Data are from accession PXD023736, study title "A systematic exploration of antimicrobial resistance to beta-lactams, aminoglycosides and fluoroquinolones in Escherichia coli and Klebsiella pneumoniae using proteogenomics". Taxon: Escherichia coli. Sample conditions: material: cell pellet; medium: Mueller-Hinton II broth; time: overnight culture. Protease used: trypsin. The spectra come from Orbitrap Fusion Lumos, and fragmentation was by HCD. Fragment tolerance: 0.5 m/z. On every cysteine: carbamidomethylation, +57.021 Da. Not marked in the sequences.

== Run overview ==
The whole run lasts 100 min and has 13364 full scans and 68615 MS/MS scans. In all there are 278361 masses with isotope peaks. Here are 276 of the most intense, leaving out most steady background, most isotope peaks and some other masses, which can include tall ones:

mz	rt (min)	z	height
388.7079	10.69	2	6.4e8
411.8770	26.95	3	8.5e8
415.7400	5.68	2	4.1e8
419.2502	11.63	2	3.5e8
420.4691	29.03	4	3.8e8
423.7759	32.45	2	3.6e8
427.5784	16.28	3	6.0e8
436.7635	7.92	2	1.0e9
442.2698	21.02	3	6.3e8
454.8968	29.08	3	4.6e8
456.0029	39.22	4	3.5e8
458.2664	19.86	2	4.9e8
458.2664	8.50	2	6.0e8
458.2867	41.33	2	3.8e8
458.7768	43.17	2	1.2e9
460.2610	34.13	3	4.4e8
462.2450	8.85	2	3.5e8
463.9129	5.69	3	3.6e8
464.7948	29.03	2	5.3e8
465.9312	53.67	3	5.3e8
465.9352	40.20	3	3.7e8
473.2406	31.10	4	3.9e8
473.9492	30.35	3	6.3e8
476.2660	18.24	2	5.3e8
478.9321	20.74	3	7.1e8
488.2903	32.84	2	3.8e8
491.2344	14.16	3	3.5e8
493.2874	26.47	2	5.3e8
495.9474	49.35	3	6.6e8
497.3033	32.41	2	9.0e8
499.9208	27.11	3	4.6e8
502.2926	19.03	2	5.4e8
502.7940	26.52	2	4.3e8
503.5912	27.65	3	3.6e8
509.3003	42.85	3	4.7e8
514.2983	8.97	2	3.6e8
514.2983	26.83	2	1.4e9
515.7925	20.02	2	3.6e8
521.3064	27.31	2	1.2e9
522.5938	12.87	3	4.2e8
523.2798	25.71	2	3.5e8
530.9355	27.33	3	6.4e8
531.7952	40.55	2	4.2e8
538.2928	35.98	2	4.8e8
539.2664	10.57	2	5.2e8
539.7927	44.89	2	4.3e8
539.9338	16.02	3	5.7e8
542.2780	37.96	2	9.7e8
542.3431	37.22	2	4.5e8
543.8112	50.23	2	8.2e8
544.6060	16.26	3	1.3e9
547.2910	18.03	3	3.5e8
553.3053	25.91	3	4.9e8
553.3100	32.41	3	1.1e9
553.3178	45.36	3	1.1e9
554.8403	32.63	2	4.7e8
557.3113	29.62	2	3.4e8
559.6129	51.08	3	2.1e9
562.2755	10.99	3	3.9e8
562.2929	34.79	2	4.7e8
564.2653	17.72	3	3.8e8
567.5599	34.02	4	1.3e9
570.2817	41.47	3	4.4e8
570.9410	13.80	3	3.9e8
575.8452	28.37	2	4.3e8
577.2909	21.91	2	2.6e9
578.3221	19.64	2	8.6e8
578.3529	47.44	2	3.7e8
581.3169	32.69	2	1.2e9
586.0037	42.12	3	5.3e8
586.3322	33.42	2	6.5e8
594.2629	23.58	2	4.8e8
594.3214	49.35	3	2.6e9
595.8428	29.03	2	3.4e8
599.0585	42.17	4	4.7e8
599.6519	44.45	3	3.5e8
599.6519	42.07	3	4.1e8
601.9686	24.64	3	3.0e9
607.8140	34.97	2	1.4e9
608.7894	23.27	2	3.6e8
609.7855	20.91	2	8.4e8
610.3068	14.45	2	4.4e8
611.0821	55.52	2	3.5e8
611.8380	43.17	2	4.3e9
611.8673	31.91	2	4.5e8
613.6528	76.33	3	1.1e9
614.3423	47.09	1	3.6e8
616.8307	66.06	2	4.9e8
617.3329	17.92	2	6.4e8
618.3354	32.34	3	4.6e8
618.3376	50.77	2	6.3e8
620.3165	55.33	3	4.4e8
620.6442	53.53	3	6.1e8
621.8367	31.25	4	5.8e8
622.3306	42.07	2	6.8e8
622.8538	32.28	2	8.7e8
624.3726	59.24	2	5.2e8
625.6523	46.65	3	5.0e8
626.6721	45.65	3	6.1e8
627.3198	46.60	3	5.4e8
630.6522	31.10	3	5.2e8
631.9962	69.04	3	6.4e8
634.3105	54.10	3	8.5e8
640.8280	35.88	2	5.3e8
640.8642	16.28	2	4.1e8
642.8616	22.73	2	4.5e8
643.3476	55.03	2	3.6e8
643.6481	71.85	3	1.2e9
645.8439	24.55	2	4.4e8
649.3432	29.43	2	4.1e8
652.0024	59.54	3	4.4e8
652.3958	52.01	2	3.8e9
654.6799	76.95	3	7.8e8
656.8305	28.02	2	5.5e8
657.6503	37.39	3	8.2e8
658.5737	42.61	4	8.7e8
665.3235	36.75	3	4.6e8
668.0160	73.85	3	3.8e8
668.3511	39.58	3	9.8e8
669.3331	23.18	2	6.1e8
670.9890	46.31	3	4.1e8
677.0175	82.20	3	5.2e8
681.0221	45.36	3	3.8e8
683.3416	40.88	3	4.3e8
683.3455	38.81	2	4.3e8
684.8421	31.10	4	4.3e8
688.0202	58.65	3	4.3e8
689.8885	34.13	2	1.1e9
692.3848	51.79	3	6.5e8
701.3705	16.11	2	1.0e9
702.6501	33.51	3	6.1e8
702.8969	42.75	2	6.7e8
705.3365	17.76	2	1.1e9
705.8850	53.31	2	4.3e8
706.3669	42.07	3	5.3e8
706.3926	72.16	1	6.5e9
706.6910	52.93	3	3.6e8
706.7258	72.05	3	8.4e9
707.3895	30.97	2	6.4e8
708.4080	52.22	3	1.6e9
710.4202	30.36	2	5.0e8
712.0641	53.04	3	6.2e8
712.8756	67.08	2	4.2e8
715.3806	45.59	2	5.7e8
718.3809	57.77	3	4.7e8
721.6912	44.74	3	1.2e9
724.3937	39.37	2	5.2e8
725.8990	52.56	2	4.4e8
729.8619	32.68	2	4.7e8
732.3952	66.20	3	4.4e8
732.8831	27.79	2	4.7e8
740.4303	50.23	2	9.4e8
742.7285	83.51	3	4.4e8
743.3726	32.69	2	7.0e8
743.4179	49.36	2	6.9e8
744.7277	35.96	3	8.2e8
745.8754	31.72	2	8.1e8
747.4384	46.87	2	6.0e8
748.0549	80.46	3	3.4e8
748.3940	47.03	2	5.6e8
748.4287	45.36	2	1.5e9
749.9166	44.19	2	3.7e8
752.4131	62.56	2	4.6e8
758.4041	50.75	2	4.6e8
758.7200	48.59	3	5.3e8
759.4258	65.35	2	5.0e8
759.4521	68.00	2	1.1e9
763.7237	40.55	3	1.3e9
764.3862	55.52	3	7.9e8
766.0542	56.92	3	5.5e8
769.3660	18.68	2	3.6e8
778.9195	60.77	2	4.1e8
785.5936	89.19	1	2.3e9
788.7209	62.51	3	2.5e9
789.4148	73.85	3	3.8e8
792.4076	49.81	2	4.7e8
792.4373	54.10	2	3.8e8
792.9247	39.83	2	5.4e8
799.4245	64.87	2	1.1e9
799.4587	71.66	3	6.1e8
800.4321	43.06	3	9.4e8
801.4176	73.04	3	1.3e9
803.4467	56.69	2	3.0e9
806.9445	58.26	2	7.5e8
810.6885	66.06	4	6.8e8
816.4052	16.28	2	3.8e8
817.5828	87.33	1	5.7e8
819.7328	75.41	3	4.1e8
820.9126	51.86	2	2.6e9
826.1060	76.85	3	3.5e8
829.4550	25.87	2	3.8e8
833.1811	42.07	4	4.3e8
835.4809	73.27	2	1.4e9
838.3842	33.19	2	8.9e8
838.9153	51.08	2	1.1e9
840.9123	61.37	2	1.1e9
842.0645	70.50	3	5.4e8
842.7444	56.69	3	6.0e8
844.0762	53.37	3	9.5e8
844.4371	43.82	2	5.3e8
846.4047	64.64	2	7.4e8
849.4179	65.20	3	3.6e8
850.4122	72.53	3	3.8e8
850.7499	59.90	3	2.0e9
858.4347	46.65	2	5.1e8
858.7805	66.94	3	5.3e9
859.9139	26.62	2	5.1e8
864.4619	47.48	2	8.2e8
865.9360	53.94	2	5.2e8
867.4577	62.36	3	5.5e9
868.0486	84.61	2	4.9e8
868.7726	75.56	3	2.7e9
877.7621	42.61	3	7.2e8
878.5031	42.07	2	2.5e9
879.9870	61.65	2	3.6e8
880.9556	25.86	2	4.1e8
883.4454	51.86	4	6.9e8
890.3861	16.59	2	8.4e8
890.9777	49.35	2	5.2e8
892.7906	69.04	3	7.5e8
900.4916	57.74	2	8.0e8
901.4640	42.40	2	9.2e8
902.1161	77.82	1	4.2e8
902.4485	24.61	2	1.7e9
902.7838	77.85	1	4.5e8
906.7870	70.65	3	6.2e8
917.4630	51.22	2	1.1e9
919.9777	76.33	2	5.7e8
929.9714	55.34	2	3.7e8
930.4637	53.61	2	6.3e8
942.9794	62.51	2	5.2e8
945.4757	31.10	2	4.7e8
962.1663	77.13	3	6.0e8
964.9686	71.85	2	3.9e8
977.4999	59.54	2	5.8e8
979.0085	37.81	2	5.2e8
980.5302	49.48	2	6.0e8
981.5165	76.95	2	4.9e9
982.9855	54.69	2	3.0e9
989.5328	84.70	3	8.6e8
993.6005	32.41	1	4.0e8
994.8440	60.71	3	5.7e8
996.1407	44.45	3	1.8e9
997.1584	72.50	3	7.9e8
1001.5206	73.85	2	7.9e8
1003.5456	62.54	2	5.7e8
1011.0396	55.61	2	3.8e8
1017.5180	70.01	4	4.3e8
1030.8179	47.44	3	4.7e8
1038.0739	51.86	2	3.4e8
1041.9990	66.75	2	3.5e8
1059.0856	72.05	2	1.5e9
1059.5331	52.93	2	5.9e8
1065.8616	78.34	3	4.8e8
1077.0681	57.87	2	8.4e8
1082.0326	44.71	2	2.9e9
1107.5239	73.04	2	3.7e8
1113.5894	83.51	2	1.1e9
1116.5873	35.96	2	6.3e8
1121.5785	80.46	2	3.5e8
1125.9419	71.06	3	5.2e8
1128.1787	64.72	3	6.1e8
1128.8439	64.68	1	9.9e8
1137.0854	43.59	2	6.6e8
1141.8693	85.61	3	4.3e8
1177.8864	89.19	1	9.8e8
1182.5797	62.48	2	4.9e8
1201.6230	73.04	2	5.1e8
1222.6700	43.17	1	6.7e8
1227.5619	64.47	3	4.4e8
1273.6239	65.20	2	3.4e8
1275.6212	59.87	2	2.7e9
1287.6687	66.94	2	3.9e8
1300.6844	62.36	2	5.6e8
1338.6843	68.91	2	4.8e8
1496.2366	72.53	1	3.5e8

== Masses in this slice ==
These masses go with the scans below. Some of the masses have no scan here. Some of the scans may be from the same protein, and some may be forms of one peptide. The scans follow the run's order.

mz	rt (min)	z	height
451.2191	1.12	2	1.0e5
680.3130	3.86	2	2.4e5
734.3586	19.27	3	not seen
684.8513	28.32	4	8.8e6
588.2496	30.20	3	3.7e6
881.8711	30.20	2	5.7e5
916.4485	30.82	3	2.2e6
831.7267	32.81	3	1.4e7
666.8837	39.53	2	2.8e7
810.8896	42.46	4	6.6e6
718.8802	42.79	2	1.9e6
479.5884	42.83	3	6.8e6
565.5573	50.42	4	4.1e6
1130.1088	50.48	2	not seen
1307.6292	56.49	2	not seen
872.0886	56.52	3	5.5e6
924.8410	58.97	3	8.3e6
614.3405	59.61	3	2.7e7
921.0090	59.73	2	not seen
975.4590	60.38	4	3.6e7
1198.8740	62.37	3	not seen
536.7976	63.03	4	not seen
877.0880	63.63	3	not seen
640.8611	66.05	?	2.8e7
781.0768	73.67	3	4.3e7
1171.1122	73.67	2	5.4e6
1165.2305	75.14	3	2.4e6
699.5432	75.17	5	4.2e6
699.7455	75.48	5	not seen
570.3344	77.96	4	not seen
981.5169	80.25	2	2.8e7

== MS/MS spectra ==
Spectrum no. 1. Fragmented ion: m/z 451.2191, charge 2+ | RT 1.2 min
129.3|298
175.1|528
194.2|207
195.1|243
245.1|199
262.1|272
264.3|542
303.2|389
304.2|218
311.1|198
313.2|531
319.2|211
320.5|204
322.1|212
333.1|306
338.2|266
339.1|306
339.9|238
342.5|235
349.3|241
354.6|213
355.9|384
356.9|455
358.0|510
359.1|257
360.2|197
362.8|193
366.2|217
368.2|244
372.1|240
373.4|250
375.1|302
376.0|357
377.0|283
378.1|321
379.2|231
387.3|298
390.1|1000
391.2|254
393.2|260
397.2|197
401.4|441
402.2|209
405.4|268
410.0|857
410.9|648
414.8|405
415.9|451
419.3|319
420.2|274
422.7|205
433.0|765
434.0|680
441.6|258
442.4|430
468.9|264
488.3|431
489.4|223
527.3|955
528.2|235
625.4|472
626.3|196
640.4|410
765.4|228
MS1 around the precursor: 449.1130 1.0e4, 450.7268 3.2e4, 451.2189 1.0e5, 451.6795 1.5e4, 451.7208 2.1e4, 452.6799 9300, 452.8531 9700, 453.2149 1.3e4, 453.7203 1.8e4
Annotated peaks: 175.1: y1 | 333.1: y3 | 390.1: y4 | 527.3: y5 | 264.3: y5²⁺ | 640.4: y6 | 375.1: b3 | 245.1: b2-NH3 or y2-NH3 | 262.1: b2 or y2 | 442.4: parent-H2O²⁺ | 391.2: y4 isotope | 528.2: y5 isotope
Potential peptides:
- M[Oxidation]NLHGASR | confident

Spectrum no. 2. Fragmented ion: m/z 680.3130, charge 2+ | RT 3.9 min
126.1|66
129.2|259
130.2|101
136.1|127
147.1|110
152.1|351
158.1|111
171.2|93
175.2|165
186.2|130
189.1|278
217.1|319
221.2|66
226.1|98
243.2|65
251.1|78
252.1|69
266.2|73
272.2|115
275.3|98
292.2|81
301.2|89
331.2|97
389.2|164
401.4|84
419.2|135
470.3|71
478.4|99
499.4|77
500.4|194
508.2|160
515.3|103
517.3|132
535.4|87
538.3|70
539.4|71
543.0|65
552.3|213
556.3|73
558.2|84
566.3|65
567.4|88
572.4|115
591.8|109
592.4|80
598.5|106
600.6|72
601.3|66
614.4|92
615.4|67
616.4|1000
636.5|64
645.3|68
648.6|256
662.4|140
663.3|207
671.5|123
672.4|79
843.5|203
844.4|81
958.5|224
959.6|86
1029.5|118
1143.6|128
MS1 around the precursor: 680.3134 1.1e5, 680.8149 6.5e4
Annotated peaks: 147.1: y1 | 275.3: y2 | 389.2: y3 | 552.3: y4 | 843.5: y6 | 958.5: y7 | 1029.5: y8 | 515.3: y8²⁺ | 1143.6: y9 | 572.4: y9²⁺ | 217.1: b2 | 331.2: b3 | 517.3: b5 | 129.2: y1-H2O | 535.4: y4-NH3 | 499.4: b5-H2O | 189.1: a2 | 662.4: y5-H2O or b6-H2O | 663.3: b6-NH3 or y5-NH3 | 671.5: parent-H2O²⁺ | 136.1: Imm-Y | 844.4: y6 isotope | 959.6: y7 isotope
Potential peptides:
- SENADYQYNKK | confident

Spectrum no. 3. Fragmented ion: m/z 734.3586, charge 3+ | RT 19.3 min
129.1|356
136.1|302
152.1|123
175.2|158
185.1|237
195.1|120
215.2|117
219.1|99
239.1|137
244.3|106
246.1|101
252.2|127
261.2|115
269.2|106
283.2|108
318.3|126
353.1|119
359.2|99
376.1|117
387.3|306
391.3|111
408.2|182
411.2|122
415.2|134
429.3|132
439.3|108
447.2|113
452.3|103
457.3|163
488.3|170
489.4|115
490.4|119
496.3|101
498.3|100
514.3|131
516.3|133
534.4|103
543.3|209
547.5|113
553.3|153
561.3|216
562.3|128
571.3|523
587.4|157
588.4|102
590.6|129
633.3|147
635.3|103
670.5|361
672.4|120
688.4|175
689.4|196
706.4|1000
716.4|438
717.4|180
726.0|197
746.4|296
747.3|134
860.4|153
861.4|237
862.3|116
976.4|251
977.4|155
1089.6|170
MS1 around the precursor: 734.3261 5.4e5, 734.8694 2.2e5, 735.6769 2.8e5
Annotated peaks: 175.2: y1 | 152.1: y2²⁺ | 447.2: y4 | 561.3: y6 | 689.4: y7 | 746.4: y8 | 861.4: y9 | 976.4: y10 | 1089.6: y11 | 429.3: y4-H2O | 543.3: y6-H2O | 672.4: y7-NH3 | 215.2: a2 | 136.1: Imm-Y | 747.3: y8 isotope | 862.3: y9 isotope | 977.4: y10 isotope
Potential peptides:
- ELQHVDKYVLDN[Deamidated]GQGGSGQR | probable

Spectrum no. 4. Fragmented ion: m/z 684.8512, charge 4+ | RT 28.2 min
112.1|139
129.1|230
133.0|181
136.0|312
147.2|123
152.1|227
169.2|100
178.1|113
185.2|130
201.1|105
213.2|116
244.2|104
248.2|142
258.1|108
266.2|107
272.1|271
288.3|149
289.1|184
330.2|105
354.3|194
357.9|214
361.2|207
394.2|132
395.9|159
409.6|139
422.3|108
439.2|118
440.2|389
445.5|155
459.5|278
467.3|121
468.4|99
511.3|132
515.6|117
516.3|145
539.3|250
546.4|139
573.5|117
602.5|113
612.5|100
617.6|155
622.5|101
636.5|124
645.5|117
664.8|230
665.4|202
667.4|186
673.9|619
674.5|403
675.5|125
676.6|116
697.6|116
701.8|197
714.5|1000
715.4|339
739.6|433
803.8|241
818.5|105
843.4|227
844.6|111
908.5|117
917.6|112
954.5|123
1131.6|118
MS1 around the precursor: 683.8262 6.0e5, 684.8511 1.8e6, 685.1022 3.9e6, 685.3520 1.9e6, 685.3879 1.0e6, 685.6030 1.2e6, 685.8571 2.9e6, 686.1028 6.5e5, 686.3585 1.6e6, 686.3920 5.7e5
Annotated peaks: none
Potential peptides: unknown

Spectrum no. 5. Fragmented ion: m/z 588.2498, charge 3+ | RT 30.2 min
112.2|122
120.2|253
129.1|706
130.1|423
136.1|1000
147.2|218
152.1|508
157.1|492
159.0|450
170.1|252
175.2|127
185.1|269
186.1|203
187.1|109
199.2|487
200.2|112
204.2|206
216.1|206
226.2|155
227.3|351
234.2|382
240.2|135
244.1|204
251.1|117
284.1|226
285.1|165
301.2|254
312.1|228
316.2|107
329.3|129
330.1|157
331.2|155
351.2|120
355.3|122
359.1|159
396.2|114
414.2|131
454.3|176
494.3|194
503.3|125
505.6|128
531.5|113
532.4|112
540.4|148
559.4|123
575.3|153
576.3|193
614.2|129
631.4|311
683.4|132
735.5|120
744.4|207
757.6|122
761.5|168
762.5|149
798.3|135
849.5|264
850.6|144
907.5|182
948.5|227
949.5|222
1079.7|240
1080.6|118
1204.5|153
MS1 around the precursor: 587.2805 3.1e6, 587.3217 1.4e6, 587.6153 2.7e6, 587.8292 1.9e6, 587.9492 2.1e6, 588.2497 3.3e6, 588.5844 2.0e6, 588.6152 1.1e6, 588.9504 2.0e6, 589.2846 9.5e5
Annotated peaks: 147.2: y1 | 234.2: y2 | 175.2: y3²⁺ | 683.4: y6 | 798.3: y7 | 1204.5: y10 | 559.4: b4 | 129.1: y1-H2O | 503.3: y5-NH3 | 284.1: b2-H2O | 216.1: y2-H2O or b3²⁺ | 136.1: Imm-Y | 159.0: Imm-W
Potential peptides:
- WDEKWGYDYNGDSK | probable

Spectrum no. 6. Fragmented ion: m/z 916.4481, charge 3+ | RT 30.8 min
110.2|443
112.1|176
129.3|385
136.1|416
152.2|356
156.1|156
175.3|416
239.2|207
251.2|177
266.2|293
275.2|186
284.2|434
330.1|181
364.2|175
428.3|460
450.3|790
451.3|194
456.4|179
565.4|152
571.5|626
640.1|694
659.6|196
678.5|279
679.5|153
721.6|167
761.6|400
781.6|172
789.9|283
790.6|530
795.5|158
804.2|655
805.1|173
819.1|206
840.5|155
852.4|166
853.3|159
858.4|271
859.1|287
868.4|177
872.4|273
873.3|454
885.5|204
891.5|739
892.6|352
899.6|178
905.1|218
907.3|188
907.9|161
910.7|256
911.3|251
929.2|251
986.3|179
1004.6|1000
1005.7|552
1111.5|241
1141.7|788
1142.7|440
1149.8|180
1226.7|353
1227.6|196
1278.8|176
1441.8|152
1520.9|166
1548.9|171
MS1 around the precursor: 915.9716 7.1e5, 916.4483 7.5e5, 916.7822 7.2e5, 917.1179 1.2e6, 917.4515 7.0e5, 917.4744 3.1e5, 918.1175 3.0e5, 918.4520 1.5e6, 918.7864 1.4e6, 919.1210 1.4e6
Annotated peaks: 175.3: y1 | 152.2: y2²⁺ | 450.3: y3 | 565.4: y4 | 678.5: y5 | 891.5: y7 | 1004.6: y8 | 1141.7: y9 | 571.5: y9²⁺ | 1278.8: y10 | 640.1: y10²⁺ | 761.6: y13²⁺ | 819.1: y14²⁺ | 428.3: b4 | 868.4: b8 | 1111.5: b10 | 1226.7: b11 | 804.2: b15²⁺ | 872.4: b16²⁺ | 929.2: b17²⁺ | 986.3: b18²⁺ | 1149.8: b21²⁺ | 858.4: b23³⁺ | 239.2: b2-NH3 | 840.5: a8 | 910.7: parent-H2O³⁺ | 110.2: Imm-H | 136.1: Imm-Y | 451.3: y3 isotope | 679.5: y5 isotope | 892.6: y7 isotope | 1005.7: y8 isotope | 1142.7: y9 isotope | 1227.6: b11 isotope
Potential peptides:
- VRGDYGGYKDDSGVHHLNVLDFQR | confident

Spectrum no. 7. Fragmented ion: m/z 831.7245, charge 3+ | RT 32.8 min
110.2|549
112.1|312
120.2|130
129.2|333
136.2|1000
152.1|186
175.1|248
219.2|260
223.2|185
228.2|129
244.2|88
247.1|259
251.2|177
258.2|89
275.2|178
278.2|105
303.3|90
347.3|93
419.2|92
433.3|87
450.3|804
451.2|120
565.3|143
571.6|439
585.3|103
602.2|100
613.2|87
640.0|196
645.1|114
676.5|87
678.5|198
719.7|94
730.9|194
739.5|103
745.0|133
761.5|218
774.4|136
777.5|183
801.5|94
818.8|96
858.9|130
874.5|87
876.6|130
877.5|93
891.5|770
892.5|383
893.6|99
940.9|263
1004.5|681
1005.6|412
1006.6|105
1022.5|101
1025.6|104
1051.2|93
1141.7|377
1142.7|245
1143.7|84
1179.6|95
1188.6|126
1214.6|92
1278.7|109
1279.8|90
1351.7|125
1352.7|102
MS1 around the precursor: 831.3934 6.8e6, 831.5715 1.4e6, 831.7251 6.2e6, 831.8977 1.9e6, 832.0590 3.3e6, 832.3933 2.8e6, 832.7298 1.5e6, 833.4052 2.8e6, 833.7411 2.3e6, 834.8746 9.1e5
Annotated peaks: 175.1: y1 | 303.3: y2 | 152.1: y2²⁺ | 450.3: y3 | 565.3: y4 | 678.5: y5 | 777.5: y6 | 891.5: y7 | 1004.5: y8 | 1141.7: y9 | 571.6: y9²⁺ | 1278.7: y10 | 640.0: y10²⁺ | 761.5: y13²⁺ | 876.6: y15²⁺ | 940.9: y16²⁺ | 613.2: b6 | 1214.6: b12 | 1351.7: b13 | 676.5: b13²⁺ | 745.0: b14²⁺ | 801.5: b15²⁺ | 858.9: b16²⁺ | 730.9: b20³⁺ | 874.5: y7-NH3 | 585.3: a6 | 110.2: Imm-H | 120.2: Imm-F | 136.2: Imm-Y | 451.2: y3 isotope | 892.5: y7 isotope | 1005.6: y8 isotope | 1142.7: y9 isotope | 1279.8: y10 isotope | 1352.7: b13 isotope
Potential peptides:
- GDYGGYKDDSGVHHLNVLDFQR as its M+1 isotope | likely
- GDYGGYKDDSGVHHLN[Deamidated]VLDFQR | unlikely
The 1 Da shift has two readings: isotope or deamidation.

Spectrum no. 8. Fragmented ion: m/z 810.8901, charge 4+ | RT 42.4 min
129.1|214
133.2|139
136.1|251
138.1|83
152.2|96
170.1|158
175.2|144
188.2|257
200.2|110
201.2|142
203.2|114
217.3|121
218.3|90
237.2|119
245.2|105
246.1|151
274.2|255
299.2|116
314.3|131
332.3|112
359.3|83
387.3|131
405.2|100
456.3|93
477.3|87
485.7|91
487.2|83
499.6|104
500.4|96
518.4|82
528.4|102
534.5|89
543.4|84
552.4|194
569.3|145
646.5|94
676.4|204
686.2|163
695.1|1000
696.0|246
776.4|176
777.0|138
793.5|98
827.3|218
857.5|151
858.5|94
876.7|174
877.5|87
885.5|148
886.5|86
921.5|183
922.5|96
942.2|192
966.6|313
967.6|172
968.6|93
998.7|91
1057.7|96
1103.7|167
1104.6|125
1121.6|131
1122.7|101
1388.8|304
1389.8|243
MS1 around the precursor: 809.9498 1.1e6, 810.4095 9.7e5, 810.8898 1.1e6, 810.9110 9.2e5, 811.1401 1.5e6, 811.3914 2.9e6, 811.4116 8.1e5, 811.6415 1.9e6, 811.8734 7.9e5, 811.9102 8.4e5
Annotated peaks: 175.2: y1 | 518.4: y4 | 966.6: y8 | 1103.7: y9 | 552.4: y9²⁺ | 646.5: y11²⁺ | 1388.8: y12 | 695.1: y12²⁺ | 827.3: y14²⁺ | 876.7: y15²⁺ | 942.2: y16²⁺ | 200.2: b2 | 528.4: b5 | 885.5: b9 | 543.4: b11²⁺ | 793.5: y6-NH3 | 857.5: a9 | 998.7: b10 or y17²⁺ | 1057.7: a11 or y28³⁺ | 136.1: Imm-Y | 886.5: b9 isotope | 967.6: y8 isotope | 1104.6: y9 isotope | 1389.8: y12 isotope
Potential peptides:
- AKAEQAGDNLSCIMVTYPSTHGVYEETIR | confident

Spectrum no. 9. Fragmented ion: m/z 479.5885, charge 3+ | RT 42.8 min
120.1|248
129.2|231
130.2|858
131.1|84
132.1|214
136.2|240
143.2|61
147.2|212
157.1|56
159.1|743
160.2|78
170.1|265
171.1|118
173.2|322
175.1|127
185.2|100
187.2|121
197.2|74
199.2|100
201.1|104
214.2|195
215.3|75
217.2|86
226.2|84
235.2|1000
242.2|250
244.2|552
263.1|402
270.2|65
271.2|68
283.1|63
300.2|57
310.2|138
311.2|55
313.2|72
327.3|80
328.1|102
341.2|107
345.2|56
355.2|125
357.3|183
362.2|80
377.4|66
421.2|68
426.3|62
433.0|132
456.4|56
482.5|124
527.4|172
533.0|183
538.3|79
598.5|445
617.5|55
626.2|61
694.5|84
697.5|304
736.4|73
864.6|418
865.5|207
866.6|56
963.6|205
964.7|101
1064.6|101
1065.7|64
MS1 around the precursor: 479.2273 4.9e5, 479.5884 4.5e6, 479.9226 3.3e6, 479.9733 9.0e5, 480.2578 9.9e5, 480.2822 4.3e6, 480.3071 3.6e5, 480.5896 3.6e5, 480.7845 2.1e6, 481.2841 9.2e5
Annotated peaks: 147.2: y1 | 310.2: y2 | 538.3: y4 | 694.5: y5 | 864.6: y7 | 433.0: y7²⁺ | 963.6: y8 | 482.5: y8²⁺ | 1064.6: y9 | 533.0: y9²⁺ | 626.2: y10²⁺ | 129.2: y1-H2O | 130.2: y1-NH3 | 355.2: b2-H2O | 456.4: b3-H2O | 345.2: a2 | 136.2: Imm-Y | 159.1: Imm-W | 865.5: y7 isotope | 964.7: y8 isotope | 1065.7: y9 isotope
Potential peptides:
- WWTVGIRPMYK | confident

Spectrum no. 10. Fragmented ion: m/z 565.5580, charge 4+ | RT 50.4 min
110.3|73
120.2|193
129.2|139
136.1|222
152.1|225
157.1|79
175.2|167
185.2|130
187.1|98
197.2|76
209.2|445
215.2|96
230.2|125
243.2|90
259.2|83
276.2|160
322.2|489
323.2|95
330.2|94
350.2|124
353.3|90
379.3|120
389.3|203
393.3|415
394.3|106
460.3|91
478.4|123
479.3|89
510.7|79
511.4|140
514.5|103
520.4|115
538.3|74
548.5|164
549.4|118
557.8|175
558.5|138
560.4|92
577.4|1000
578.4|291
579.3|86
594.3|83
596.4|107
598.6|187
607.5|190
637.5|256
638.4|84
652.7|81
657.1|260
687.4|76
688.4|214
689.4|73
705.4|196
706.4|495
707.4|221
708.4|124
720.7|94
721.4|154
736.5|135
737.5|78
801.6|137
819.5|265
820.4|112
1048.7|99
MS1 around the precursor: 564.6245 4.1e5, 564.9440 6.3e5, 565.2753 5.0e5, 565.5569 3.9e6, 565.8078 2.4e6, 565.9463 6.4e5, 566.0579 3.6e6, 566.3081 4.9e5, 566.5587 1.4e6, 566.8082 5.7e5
Annotated peaks: 175.2: y1 | 276.2: y2 | 389.3: y3 | 520.4: y4 | 577.4: y5 | 706.4: y6 | 819.5: y7 | 209.2: b2 | 322.2: b3 | 393.3: b4 | 197.2: b4²⁺ | 637.5: b6 | 736.5: b7 | 514.5: b10²⁺ | 557.8: b11²⁺ | 607.5: b12²⁺ | 657.1: b13²⁺ | 157.1: y1-H2O | 259.2: y2-NH3 | 560.4: y5-NH3 | 688.4: y6-H2O | 598.6: b12-H2O²⁺ | 110.3: Imm-H | 120.2: Imm-F | 394.3: b4 isotope | 578.4: y5 isotope | 638.4: b6 isotope | 707.4: y6 isotope | 737.5: b7 isotope | 820.4: y7 isotope
Potential peptides:
- AHLAPFVPGHSVVQIEGMLTR | confident

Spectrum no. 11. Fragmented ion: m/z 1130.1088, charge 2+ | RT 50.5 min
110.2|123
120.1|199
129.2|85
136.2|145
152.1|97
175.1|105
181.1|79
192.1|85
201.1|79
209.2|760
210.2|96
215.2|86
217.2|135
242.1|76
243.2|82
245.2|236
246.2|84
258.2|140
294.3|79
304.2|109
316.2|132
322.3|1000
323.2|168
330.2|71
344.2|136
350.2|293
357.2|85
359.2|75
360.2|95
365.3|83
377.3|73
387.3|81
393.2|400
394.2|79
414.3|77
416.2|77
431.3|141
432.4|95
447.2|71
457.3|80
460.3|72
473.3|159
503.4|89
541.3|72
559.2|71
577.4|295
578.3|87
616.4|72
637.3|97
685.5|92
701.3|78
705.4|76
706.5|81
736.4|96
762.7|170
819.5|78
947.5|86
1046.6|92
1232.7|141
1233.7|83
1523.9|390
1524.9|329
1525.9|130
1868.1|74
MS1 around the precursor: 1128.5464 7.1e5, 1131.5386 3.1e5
The same neutral mass as scan 10, in a different charge state and at about the same time. Recurring here: that scan's b3, b4, b6, b7, y1, y5, y6 and y7.
Annotated peaks: 175.1: y1 | 577.4: y5 | 706.5: y6 | 819.5: y7 | 947.5: y8 | 1046.6: y9 | 1232.7: y11 | 685.5: y12²⁺ | 1523.9: y14 | 762.7: y14²⁺ | 209.2: b2 | 322.3: b3 | 393.2: b4 | 637.3: b6 | 736.4: b7 | 258.2: y2-H2O | 503.4: y4-NH3 | 559.2: y5-H2O | 192.1: b2-NH3 | 304.2: b3-H2O | 473.3: b5-NH3 | 181.1: a2 | 294.3: a3 | 365.3: a4 | 110.2: Imm-H | 120.1: Imm-F | 394.2: b4 isotope | 578.3: y5 isotope | 1233.7: y11 isotope | 1524.9: y14 isotope
Potential peptides:
- AHLAPFVPGHSVVQIEGMLTR | confident

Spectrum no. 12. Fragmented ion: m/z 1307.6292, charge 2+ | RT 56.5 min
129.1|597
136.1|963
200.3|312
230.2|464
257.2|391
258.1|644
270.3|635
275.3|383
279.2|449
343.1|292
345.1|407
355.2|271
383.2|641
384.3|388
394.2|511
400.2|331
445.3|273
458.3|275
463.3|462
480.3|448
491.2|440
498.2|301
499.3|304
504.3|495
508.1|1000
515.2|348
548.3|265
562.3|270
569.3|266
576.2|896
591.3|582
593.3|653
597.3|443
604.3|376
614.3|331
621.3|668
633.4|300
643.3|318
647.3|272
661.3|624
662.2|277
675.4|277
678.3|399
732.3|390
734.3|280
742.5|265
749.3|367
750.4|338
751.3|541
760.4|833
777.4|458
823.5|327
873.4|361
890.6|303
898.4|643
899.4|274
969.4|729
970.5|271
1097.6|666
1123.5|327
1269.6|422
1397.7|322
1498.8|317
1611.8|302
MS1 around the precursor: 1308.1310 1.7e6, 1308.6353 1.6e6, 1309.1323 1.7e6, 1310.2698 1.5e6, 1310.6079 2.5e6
Annotated peaks: 275.3: y2 | 504.3: y5 | 591.3: y6 | 751.3: y7 | 898.4: y8 | 969.4: y9 | 1097.6: y10 | 1269.6: y12 | 1397.7: y14 | 1498.8: y15 | 1611.8: y16 | 279.2: b2 | 394.2: b3 | 508.1: b4 | 621.3: b5 | 678.3: b6 | 777.4: b7 | 890.6: b8 | 823.5: b16²⁺ | 129.1: y1-H2O | 257.2: y2-H2O | 734.3: y7-NH3 | 491.2: b4-NH3 | 604.3: b5-NH3 | 661.3: b6-NH3 | 760.4: b7-NH3 | 873.4: b8-NH3 | 480.3: a4 | 593.3: a5 | 662.2: b6-NH3 isotope | 899.4: y8 isotope | 970.5: y9 isotope
Potential peptides:
- YDDNIGVIILTGAGDKAFCSGGDQK | confident

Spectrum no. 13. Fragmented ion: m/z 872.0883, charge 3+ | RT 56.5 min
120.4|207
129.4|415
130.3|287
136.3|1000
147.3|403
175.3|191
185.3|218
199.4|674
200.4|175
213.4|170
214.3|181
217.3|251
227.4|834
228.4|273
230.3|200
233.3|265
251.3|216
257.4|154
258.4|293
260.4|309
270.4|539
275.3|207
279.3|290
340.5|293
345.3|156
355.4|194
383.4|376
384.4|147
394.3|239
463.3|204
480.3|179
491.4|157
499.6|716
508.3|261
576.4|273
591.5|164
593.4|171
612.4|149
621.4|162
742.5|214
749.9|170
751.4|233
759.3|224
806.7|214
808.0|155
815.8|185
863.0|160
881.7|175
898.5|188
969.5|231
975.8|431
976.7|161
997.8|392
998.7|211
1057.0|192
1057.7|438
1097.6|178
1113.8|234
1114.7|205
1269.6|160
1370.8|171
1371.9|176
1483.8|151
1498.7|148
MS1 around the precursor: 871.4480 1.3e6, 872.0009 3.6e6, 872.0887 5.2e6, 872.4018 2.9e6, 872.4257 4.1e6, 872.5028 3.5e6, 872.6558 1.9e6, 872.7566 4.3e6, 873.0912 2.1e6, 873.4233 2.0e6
Same neutral mass as scan 12, in a different charge state and at about the same time. Recurring here: scan 12's y2, y6, y7, y8, y9, y10, y12 and y15.
Annotated peaks: 147.3: y1 | 275.3: y2 | 591.5: y6 | 751.4: y7 | 898.5: y8 | 969.5: y9 | 1097.6: y10 | 1269.6: y12 | 1498.7: y15 | 749.9: y15²⁺ | 806.7: y16²⁺ | 863.0: y17²⁺ | 997.8: y20²⁺ | 279.3: b2 | 394.3: b3 | 508.3: b4 | 621.4: b5 | 257.4: y2-H2O | 258.4: y2-NH3 | 491.4: b4-NH3 | 251.3: a2 | 480.3: a4 | 593.4: a5 | 120.4: Imm-F | 136.3: Imm-Y
Potential peptides:
- YDDNIGVIILTGAGDKAFCSGGDQK | confident

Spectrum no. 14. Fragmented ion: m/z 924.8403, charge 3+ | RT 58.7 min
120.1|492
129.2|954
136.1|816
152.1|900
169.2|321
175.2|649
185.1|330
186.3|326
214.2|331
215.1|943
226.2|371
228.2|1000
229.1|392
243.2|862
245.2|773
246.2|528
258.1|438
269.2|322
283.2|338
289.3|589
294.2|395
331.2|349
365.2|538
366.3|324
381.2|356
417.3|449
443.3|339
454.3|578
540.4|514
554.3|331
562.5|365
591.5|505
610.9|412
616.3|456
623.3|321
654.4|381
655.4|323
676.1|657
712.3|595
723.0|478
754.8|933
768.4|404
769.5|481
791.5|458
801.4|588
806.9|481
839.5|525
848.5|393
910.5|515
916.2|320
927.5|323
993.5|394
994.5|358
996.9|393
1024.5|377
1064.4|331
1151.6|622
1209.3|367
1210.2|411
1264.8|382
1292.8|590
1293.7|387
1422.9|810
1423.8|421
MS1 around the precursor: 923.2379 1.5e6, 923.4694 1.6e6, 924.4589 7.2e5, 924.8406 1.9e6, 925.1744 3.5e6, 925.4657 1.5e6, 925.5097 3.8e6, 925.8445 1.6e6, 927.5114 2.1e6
Annotated peaks: 175.2: y1 | 246.2: y2 | 454.3: y4 | 654.4: y6 | 768.4: y7 | 839.5: y8 | 910.5: y9 | 1024.5: y10 | 1422.9: y14 | 712.3: y14²⁺ | 1209.3: y23²⁺ | 243.2: b2 | 676.1: b12²⁺ | 228.2: y2-H2O | 215.1: a2 | 120.1: Imm-F | 1423.8: y14 isotope
Potential peptides:
- ELLPPVALLEKFPATENAANTVAHAR | probable

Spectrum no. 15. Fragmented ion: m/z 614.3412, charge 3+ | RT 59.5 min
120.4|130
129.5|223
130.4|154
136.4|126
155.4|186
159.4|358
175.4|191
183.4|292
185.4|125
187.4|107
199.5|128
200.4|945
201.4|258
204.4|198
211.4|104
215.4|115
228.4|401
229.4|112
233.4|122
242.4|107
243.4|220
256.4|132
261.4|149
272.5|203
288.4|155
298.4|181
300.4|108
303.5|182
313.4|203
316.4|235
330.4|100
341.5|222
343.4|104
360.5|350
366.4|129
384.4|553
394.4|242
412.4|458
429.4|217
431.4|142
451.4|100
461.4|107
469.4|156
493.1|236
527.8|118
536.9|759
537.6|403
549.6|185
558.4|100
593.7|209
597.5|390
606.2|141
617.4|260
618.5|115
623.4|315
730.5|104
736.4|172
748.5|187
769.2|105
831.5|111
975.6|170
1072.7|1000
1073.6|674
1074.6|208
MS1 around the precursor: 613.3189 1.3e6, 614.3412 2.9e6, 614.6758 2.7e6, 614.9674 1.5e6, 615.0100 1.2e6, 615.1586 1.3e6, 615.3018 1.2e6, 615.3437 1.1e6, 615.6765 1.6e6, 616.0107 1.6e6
Annotated peaks: 175.4: y1 | 303.5: y2 | 360.5: y3 | 431.4: y4 | 617.4: y5 | 730.5: y6 | 831.5: y7 | 975.6: y9 | 1072.7: y10 | 536.9: y10²⁺ | 593.7: y11²⁺ | 228.4: b2 | 341.5: b3 | 343.4: y3-NH3 | 211.4: b2-NH3 | 200.4: a2 | 313.4: a3 | 159.4: Imm-W | 618.5: y5 isotope | 1073.6: y10 isotope
Potential peptides:
- NLIEWLPGSTIWAGKR | confident

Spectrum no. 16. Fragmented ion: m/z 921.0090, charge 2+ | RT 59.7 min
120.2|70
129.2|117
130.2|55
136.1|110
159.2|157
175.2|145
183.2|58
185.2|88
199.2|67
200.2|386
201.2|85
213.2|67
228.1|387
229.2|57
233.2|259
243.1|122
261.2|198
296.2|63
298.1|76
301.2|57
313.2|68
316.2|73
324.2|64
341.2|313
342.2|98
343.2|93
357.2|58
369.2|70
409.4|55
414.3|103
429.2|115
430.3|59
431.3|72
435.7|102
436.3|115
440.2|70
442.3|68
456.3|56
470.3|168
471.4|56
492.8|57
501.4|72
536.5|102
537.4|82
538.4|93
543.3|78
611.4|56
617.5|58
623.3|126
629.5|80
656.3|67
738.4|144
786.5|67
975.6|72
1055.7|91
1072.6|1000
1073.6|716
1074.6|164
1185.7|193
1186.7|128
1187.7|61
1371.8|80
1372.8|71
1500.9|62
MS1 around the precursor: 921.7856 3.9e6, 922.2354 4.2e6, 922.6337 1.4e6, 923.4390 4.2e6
The same neutral mass as scan 15, in a different charge state and at about the same time. The peaks in common include scan 15's b2, b3, y1, y4, y5, y9 and y10.
Annotated peaks: 175.2: y1 | 431.3: y4 | 617.5: y5 | 975.6: y9 | 1072.6: y10 | 1185.7: y11 | 1371.8: y12 | 1500.9: y13 | 228.1: b2 | 341.2: b3 | 470.3: b4 | 656.3: b5 | 414.3: y4-NH3 | 1055.7: y10-NH3 | 324.2: b3-NH3 | 200.2: a2 | 313.2: a3 | 442.3: a4 | 159.2: Imm-W | 471.4: b4 isotope | 1073.6: y10 isotope | 1186.7: y11 isotope | 1372.8: y12 isotope
Potential peptides:
- NLIEWLPGSTIWAGKR | confident

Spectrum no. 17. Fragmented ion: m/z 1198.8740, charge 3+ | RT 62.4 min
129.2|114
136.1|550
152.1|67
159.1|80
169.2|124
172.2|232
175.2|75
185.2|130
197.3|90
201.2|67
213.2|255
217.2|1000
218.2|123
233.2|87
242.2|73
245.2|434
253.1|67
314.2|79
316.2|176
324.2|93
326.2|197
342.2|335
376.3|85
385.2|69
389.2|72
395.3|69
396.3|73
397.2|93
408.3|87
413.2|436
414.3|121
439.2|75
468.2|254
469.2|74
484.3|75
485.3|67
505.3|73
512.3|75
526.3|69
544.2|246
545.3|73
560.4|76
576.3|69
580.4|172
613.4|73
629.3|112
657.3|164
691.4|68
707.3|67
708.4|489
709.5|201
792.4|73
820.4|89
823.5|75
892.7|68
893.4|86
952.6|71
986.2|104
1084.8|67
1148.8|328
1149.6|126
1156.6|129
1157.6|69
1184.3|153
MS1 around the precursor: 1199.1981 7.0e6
Annotated peaks: 439.2: y3 | 708.4: y5 | 823.5: y6 | 952.6: y7 | 1156.6: y9 | 986.2: y15²⁺ | 1148.8: y18²⁺ | 1184.3: y19²⁺ | 245.2: b2 | 408.3: b3 | 505.3: b4 | 820.4: b7 | 129.2: y1-H2O | 691.4: y5-NH3 | 217.2: a2 | 792.4: a7 | 136.1: Imm-Y | 159.1: Imm-W | 709.5: y5 isotope | 1157.6: y9 isotope
Potential peptides:
- MIYPDEAMLYAPVEWHDCSEGFEDIRYEK as its M+1 isotope | probable

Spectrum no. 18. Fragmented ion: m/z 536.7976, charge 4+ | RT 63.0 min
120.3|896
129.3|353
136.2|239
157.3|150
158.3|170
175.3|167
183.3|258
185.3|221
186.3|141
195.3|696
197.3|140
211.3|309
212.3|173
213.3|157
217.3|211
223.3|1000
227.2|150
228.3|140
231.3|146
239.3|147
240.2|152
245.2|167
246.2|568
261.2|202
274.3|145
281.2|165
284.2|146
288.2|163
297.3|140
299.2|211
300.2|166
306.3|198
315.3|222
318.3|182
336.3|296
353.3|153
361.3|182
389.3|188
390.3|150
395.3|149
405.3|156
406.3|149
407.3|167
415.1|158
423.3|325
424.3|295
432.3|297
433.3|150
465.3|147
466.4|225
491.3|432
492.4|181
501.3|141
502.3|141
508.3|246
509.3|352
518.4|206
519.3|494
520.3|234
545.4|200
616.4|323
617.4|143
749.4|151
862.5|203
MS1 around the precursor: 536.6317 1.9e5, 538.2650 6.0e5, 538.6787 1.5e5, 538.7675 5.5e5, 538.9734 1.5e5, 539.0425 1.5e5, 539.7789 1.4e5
Annotated peaks: 175.3: y1 | 246.2: y2 | 361.3: y3 | 432.3: y4 | 545.4: y5 | 616.4: y6 | 245.2: b4²⁺ | 315.3: b3-H2O | 120.3: Imm-F | 617.4: y6 isotope
Potential peptides:
- NAFRPLTVKEMIQALADAR | probable

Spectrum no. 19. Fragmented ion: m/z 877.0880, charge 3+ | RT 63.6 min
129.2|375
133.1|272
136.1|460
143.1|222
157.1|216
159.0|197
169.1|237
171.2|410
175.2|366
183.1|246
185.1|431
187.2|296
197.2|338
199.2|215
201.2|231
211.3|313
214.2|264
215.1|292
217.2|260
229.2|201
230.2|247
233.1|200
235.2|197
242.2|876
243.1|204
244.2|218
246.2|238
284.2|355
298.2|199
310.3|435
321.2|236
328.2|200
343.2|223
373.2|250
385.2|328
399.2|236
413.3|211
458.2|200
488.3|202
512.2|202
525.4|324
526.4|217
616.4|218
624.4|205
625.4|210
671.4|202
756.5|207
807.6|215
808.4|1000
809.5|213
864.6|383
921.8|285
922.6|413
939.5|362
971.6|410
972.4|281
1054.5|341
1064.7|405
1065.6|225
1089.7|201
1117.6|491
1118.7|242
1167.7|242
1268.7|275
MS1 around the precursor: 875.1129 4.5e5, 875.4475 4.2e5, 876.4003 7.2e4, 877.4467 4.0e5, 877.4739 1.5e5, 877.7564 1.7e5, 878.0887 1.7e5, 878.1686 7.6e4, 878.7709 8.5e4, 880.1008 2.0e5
Annotated peaks: 175.2: y1 | 246.2: y2 | 488.3: y4 | 616.4: y5 | 807.6: y13²⁺ | 242.2: b2 | 157.1: y1-H2O | 229.2: y2-NH3 | 385.2: b3-NH3 | 756.5: b7-H2O | 214.2: a2 | 136.1: Imm-Y
Potential peptides:
- QLCLSGN[Deamidated]GIACLSDYMIDKEIAR as its M+1 isotope | unlikely

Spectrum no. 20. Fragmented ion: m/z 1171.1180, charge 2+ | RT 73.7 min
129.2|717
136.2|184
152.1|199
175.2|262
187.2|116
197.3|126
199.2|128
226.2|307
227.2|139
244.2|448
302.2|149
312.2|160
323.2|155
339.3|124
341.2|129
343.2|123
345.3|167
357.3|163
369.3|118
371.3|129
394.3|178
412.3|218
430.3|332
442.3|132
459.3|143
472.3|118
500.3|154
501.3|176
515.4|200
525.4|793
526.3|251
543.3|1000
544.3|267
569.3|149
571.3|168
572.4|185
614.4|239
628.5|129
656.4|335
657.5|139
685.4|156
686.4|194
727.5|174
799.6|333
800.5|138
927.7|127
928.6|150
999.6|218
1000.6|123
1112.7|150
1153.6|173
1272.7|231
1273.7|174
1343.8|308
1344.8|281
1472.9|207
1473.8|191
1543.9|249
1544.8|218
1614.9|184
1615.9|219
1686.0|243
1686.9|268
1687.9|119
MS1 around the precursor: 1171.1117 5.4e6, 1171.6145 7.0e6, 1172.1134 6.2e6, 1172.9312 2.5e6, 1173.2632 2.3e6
Annotated peaks: 175.2: y1 | 345.3: y3 | 459.3: y4 | 572.4: y5 | 686.4: y6 | 799.6: y7 | 928.6: y8 | 999.6: y9 | 1112.7: y10 | 1272.7: y11 | 1343.8: y12 | 1472.9: y13 | 1543.9: y14 | 1614.9: y15 | 1686.0: y16 | 187.2: b2 | 302.2: b3 | 430.3: b4 | 543.3: b5 | 656.4: b6 | 727.5: b7 | 442.3: y4-NH3 | 412.3: b4-H2O | 525.4: b5-H2O | 515.4: a5 | 628.5: a6 | 544.3: b5 isotope | 657.5: b6 isotope | 800.5: y7 isotope | 1000.6: y9 isotope | 1273.7: y11 isotope | 1344.8: y12 isotope | 1473.8: y13 isotope | 1544.8: y14 isotope | 1615.9: y15 isotope | 1686.9: y16 isotope
Potential peptides:
- ADDKLIAAAEACIAELNLNAVR | confident

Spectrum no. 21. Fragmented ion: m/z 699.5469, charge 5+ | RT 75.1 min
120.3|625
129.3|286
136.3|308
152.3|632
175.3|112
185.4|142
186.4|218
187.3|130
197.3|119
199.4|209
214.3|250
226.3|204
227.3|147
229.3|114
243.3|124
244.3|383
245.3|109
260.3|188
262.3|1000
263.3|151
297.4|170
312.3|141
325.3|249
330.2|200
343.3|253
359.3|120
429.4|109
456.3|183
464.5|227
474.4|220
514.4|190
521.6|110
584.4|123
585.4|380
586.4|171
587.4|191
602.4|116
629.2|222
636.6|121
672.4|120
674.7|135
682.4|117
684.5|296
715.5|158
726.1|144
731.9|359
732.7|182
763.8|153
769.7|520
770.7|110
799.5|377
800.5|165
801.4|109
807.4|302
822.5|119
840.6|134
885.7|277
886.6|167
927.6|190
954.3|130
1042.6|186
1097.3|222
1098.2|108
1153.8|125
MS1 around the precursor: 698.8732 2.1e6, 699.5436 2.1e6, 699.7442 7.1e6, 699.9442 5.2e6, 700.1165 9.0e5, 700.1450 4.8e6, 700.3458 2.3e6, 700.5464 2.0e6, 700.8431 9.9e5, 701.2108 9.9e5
Annotated peaks: 175.3: y1 | 262.3: y2 | 514.4: y4 | 585.4: y5 | 684.5: y6 | 799.5: y7 | 927.6: y8 | 464.5: y8²⁺ | 1042.6: y9 | 629.2: y11²⁺ | 885.7: y16²⁺ | 954.3: y17²⁺ | 1097.3: y20²⁺ | 731.9: y20³⁺ | 1153.8: y21²⁺ | 769.7: y21³⁺ | 807.4: y22³⁺ | 244.3: b2 | 343.3: b3 | 474.4: b4 | 602.4: b5 | 715.5: b6 | 359.3: y3-H2O | 226.3: b2-H2O | 325.3: b3-H2O | 120.3: Imm-F | 586.4: y5 isotope | 800.5: y7 isotope
Potential peptides:
- ENVMQLFNVLLGDNHGLDIDTLDKDVAHDSR | confident

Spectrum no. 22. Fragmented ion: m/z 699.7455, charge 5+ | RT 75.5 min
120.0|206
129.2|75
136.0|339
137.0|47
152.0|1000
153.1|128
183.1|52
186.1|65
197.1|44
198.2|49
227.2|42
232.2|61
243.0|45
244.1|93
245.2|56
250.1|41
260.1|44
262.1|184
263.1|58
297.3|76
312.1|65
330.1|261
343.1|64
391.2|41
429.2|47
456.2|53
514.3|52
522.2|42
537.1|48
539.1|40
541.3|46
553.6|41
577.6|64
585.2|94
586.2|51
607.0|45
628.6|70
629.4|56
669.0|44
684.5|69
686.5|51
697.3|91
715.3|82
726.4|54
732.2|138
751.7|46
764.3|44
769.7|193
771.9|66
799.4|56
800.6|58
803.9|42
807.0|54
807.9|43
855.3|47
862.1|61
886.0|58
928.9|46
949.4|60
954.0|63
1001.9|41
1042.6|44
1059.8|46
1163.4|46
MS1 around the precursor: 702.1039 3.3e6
Annotated peaks: 262.1: y2 | 514.3: y4 | 585.2: y5 | 684.5: y6 | 799.4: y7 | 1042.6: y9 | 954.0: y17²⁺ | 732.2: y20³⁺ | 769.7: y21³⁺ | 343.1: b3 | 715.3: b6 | 456.2: b4-H2O | 697.3: b6-H2O | 244.1: b2 or y2-H2O | 120.0: Imm-F
Potential peptides:
- ENVMQLFNVLLGDNHGLDIDTLDKDVAHDSR as its M+1 isotope | possible
- ENVMQLFN[Deamidated]VLLGDNHGLDIDTLDKDVAHDSR | unlikely
- ENVMQLFNVLLGDN[Deamidated]HGLDIDTLDKDVAHDSR | unlikely

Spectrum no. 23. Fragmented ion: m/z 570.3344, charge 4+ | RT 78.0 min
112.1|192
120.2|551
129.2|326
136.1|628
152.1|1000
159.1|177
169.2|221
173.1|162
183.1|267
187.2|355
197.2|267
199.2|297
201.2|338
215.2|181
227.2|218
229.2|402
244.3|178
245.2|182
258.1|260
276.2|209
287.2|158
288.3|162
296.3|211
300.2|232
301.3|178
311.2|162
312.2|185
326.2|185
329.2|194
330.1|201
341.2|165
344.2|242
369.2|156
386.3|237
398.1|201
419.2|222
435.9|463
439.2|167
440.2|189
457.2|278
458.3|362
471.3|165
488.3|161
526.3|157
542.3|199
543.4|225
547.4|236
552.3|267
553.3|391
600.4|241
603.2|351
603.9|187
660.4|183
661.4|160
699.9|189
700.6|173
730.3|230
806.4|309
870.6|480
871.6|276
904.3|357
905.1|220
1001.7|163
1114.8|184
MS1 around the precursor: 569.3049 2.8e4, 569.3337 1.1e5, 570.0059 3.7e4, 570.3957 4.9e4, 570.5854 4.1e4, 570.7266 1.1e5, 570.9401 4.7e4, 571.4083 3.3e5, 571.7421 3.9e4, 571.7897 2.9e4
Annotated peaks: 419.2: y3 | 547.4: y4 | 660.4: y5 | 870.6: y7 | 435.9: y7²⁺ | 1001.7: y8 | 1114.8: y9 | 699.9: y11²⁺ | 806.4: y13²⁺ | 904.3: y15²⁺ | 603.2: y15³⁺ | 229.2: b2 | 300.2: b3 | 201.2: a2 | 120.2: Imm-F | 871.6: y7 isotope
Potential peptides:
- IDAATPVVLHFLMPLIKPFR | confident

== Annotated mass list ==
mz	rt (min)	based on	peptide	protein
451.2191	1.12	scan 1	M[Oxidation]NLHGASR	djlA
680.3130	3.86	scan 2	SENADYQYNKK	greB
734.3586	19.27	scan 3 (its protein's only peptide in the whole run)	ELQHVDKYVLDN[Deamidated]GQGGSGQR	trpC (rests on one peptide)
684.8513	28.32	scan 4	unlabelled	-
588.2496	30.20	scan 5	WDEKWGYDYNGDSK	lamB
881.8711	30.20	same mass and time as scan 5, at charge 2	WDEKWGYDYNGDSK	lamB
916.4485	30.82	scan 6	VRGDYGGYKDDSGVHHLNVLDFQR	menB
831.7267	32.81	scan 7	GDYGGYKDDSGVHHLNVLDFQR as its M+1 isotope (uncertain)	menB
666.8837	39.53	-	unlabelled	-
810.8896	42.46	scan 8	AKAEQAGDNLSCIMVTYPSTHGVYEETIR	gcvP
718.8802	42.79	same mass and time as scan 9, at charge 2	WWTVGIRPMYK	lamB
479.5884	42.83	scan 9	WWTVGIRPMYK	lamB
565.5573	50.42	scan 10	AHLAPFVPGHSVVQIEGMLTR	gcvP
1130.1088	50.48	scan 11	AHLAPFVPGHSVVQIEGMLTR	gcvP
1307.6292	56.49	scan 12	YDDNIGVIILTGAGDKAFCSGGDQK	menB
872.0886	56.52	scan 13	YDDNIGVIILTGAGDKAFCSGGDQK	menB
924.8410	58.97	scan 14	ELLPPVALLEKFPATENAANTVAHAR	aroG
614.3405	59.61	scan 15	NLIEWLPGSTIWAGKR	lamB
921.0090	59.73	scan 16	NLIEWLPGSTIWAGKR	lamB
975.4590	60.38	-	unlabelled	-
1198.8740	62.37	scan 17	MIYPDEAMLYAPVEWHDCSEGFEDIRYEK as its M+1 isotope	menB
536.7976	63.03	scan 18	NAFRPLTVKEMIQALADAR	menB
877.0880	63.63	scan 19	QLCLSGN[Deamidated]GIACLSDYMIDKEIAR as its M+1 isotope (only a guess)	yafC, if the peptide is right
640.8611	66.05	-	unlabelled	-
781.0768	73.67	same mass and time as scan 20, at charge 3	ADDKLIAAAEACIAELNLNAVR	mtnN
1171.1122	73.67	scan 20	ADDKLIAAAEACIAELNLNAVR	mtnN
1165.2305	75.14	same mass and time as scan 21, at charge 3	ENVMQLFNVLLGDNHGLDIDTLDKDVAHDSR	gcvP
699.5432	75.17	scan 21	ENVMQLFNVLLGDNHGLDIDTLDKDVAHDSR	gcvP
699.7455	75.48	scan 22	ENVMQLFNVLLGDNHGLDIDTLDKDVAHDSR as its M+1 isotope (only a guess)	gcvP, if the peptide is right
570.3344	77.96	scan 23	IDAATPVVLHFLMPLIKPFR	yafC
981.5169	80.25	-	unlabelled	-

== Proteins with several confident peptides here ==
- Scans 5, 9, 15 and 16: 3 peptides of Maltoporin (lamB, Q8X5W7). These scans cover residues 115-130, 330-340 and 397-410 of its 446 residues.
- Scans 6, 7, 12, 13, 17 and 18: 5 peptides of 1,4-dihydroxy-2-naphthoyl-CoA synthase (menB, P0ABU0). These scans cover residues 1-29 and 46-113 of its 285 residues.
- Scans 8, 10, 11 and 21: 3 peptides of Glycine dehydrogenase (decarboxylating) (gcvP, P33195). These scans cover residues 431-461, 637-665 and 728-748 of its 957 residues. Scan 22 may belong here too.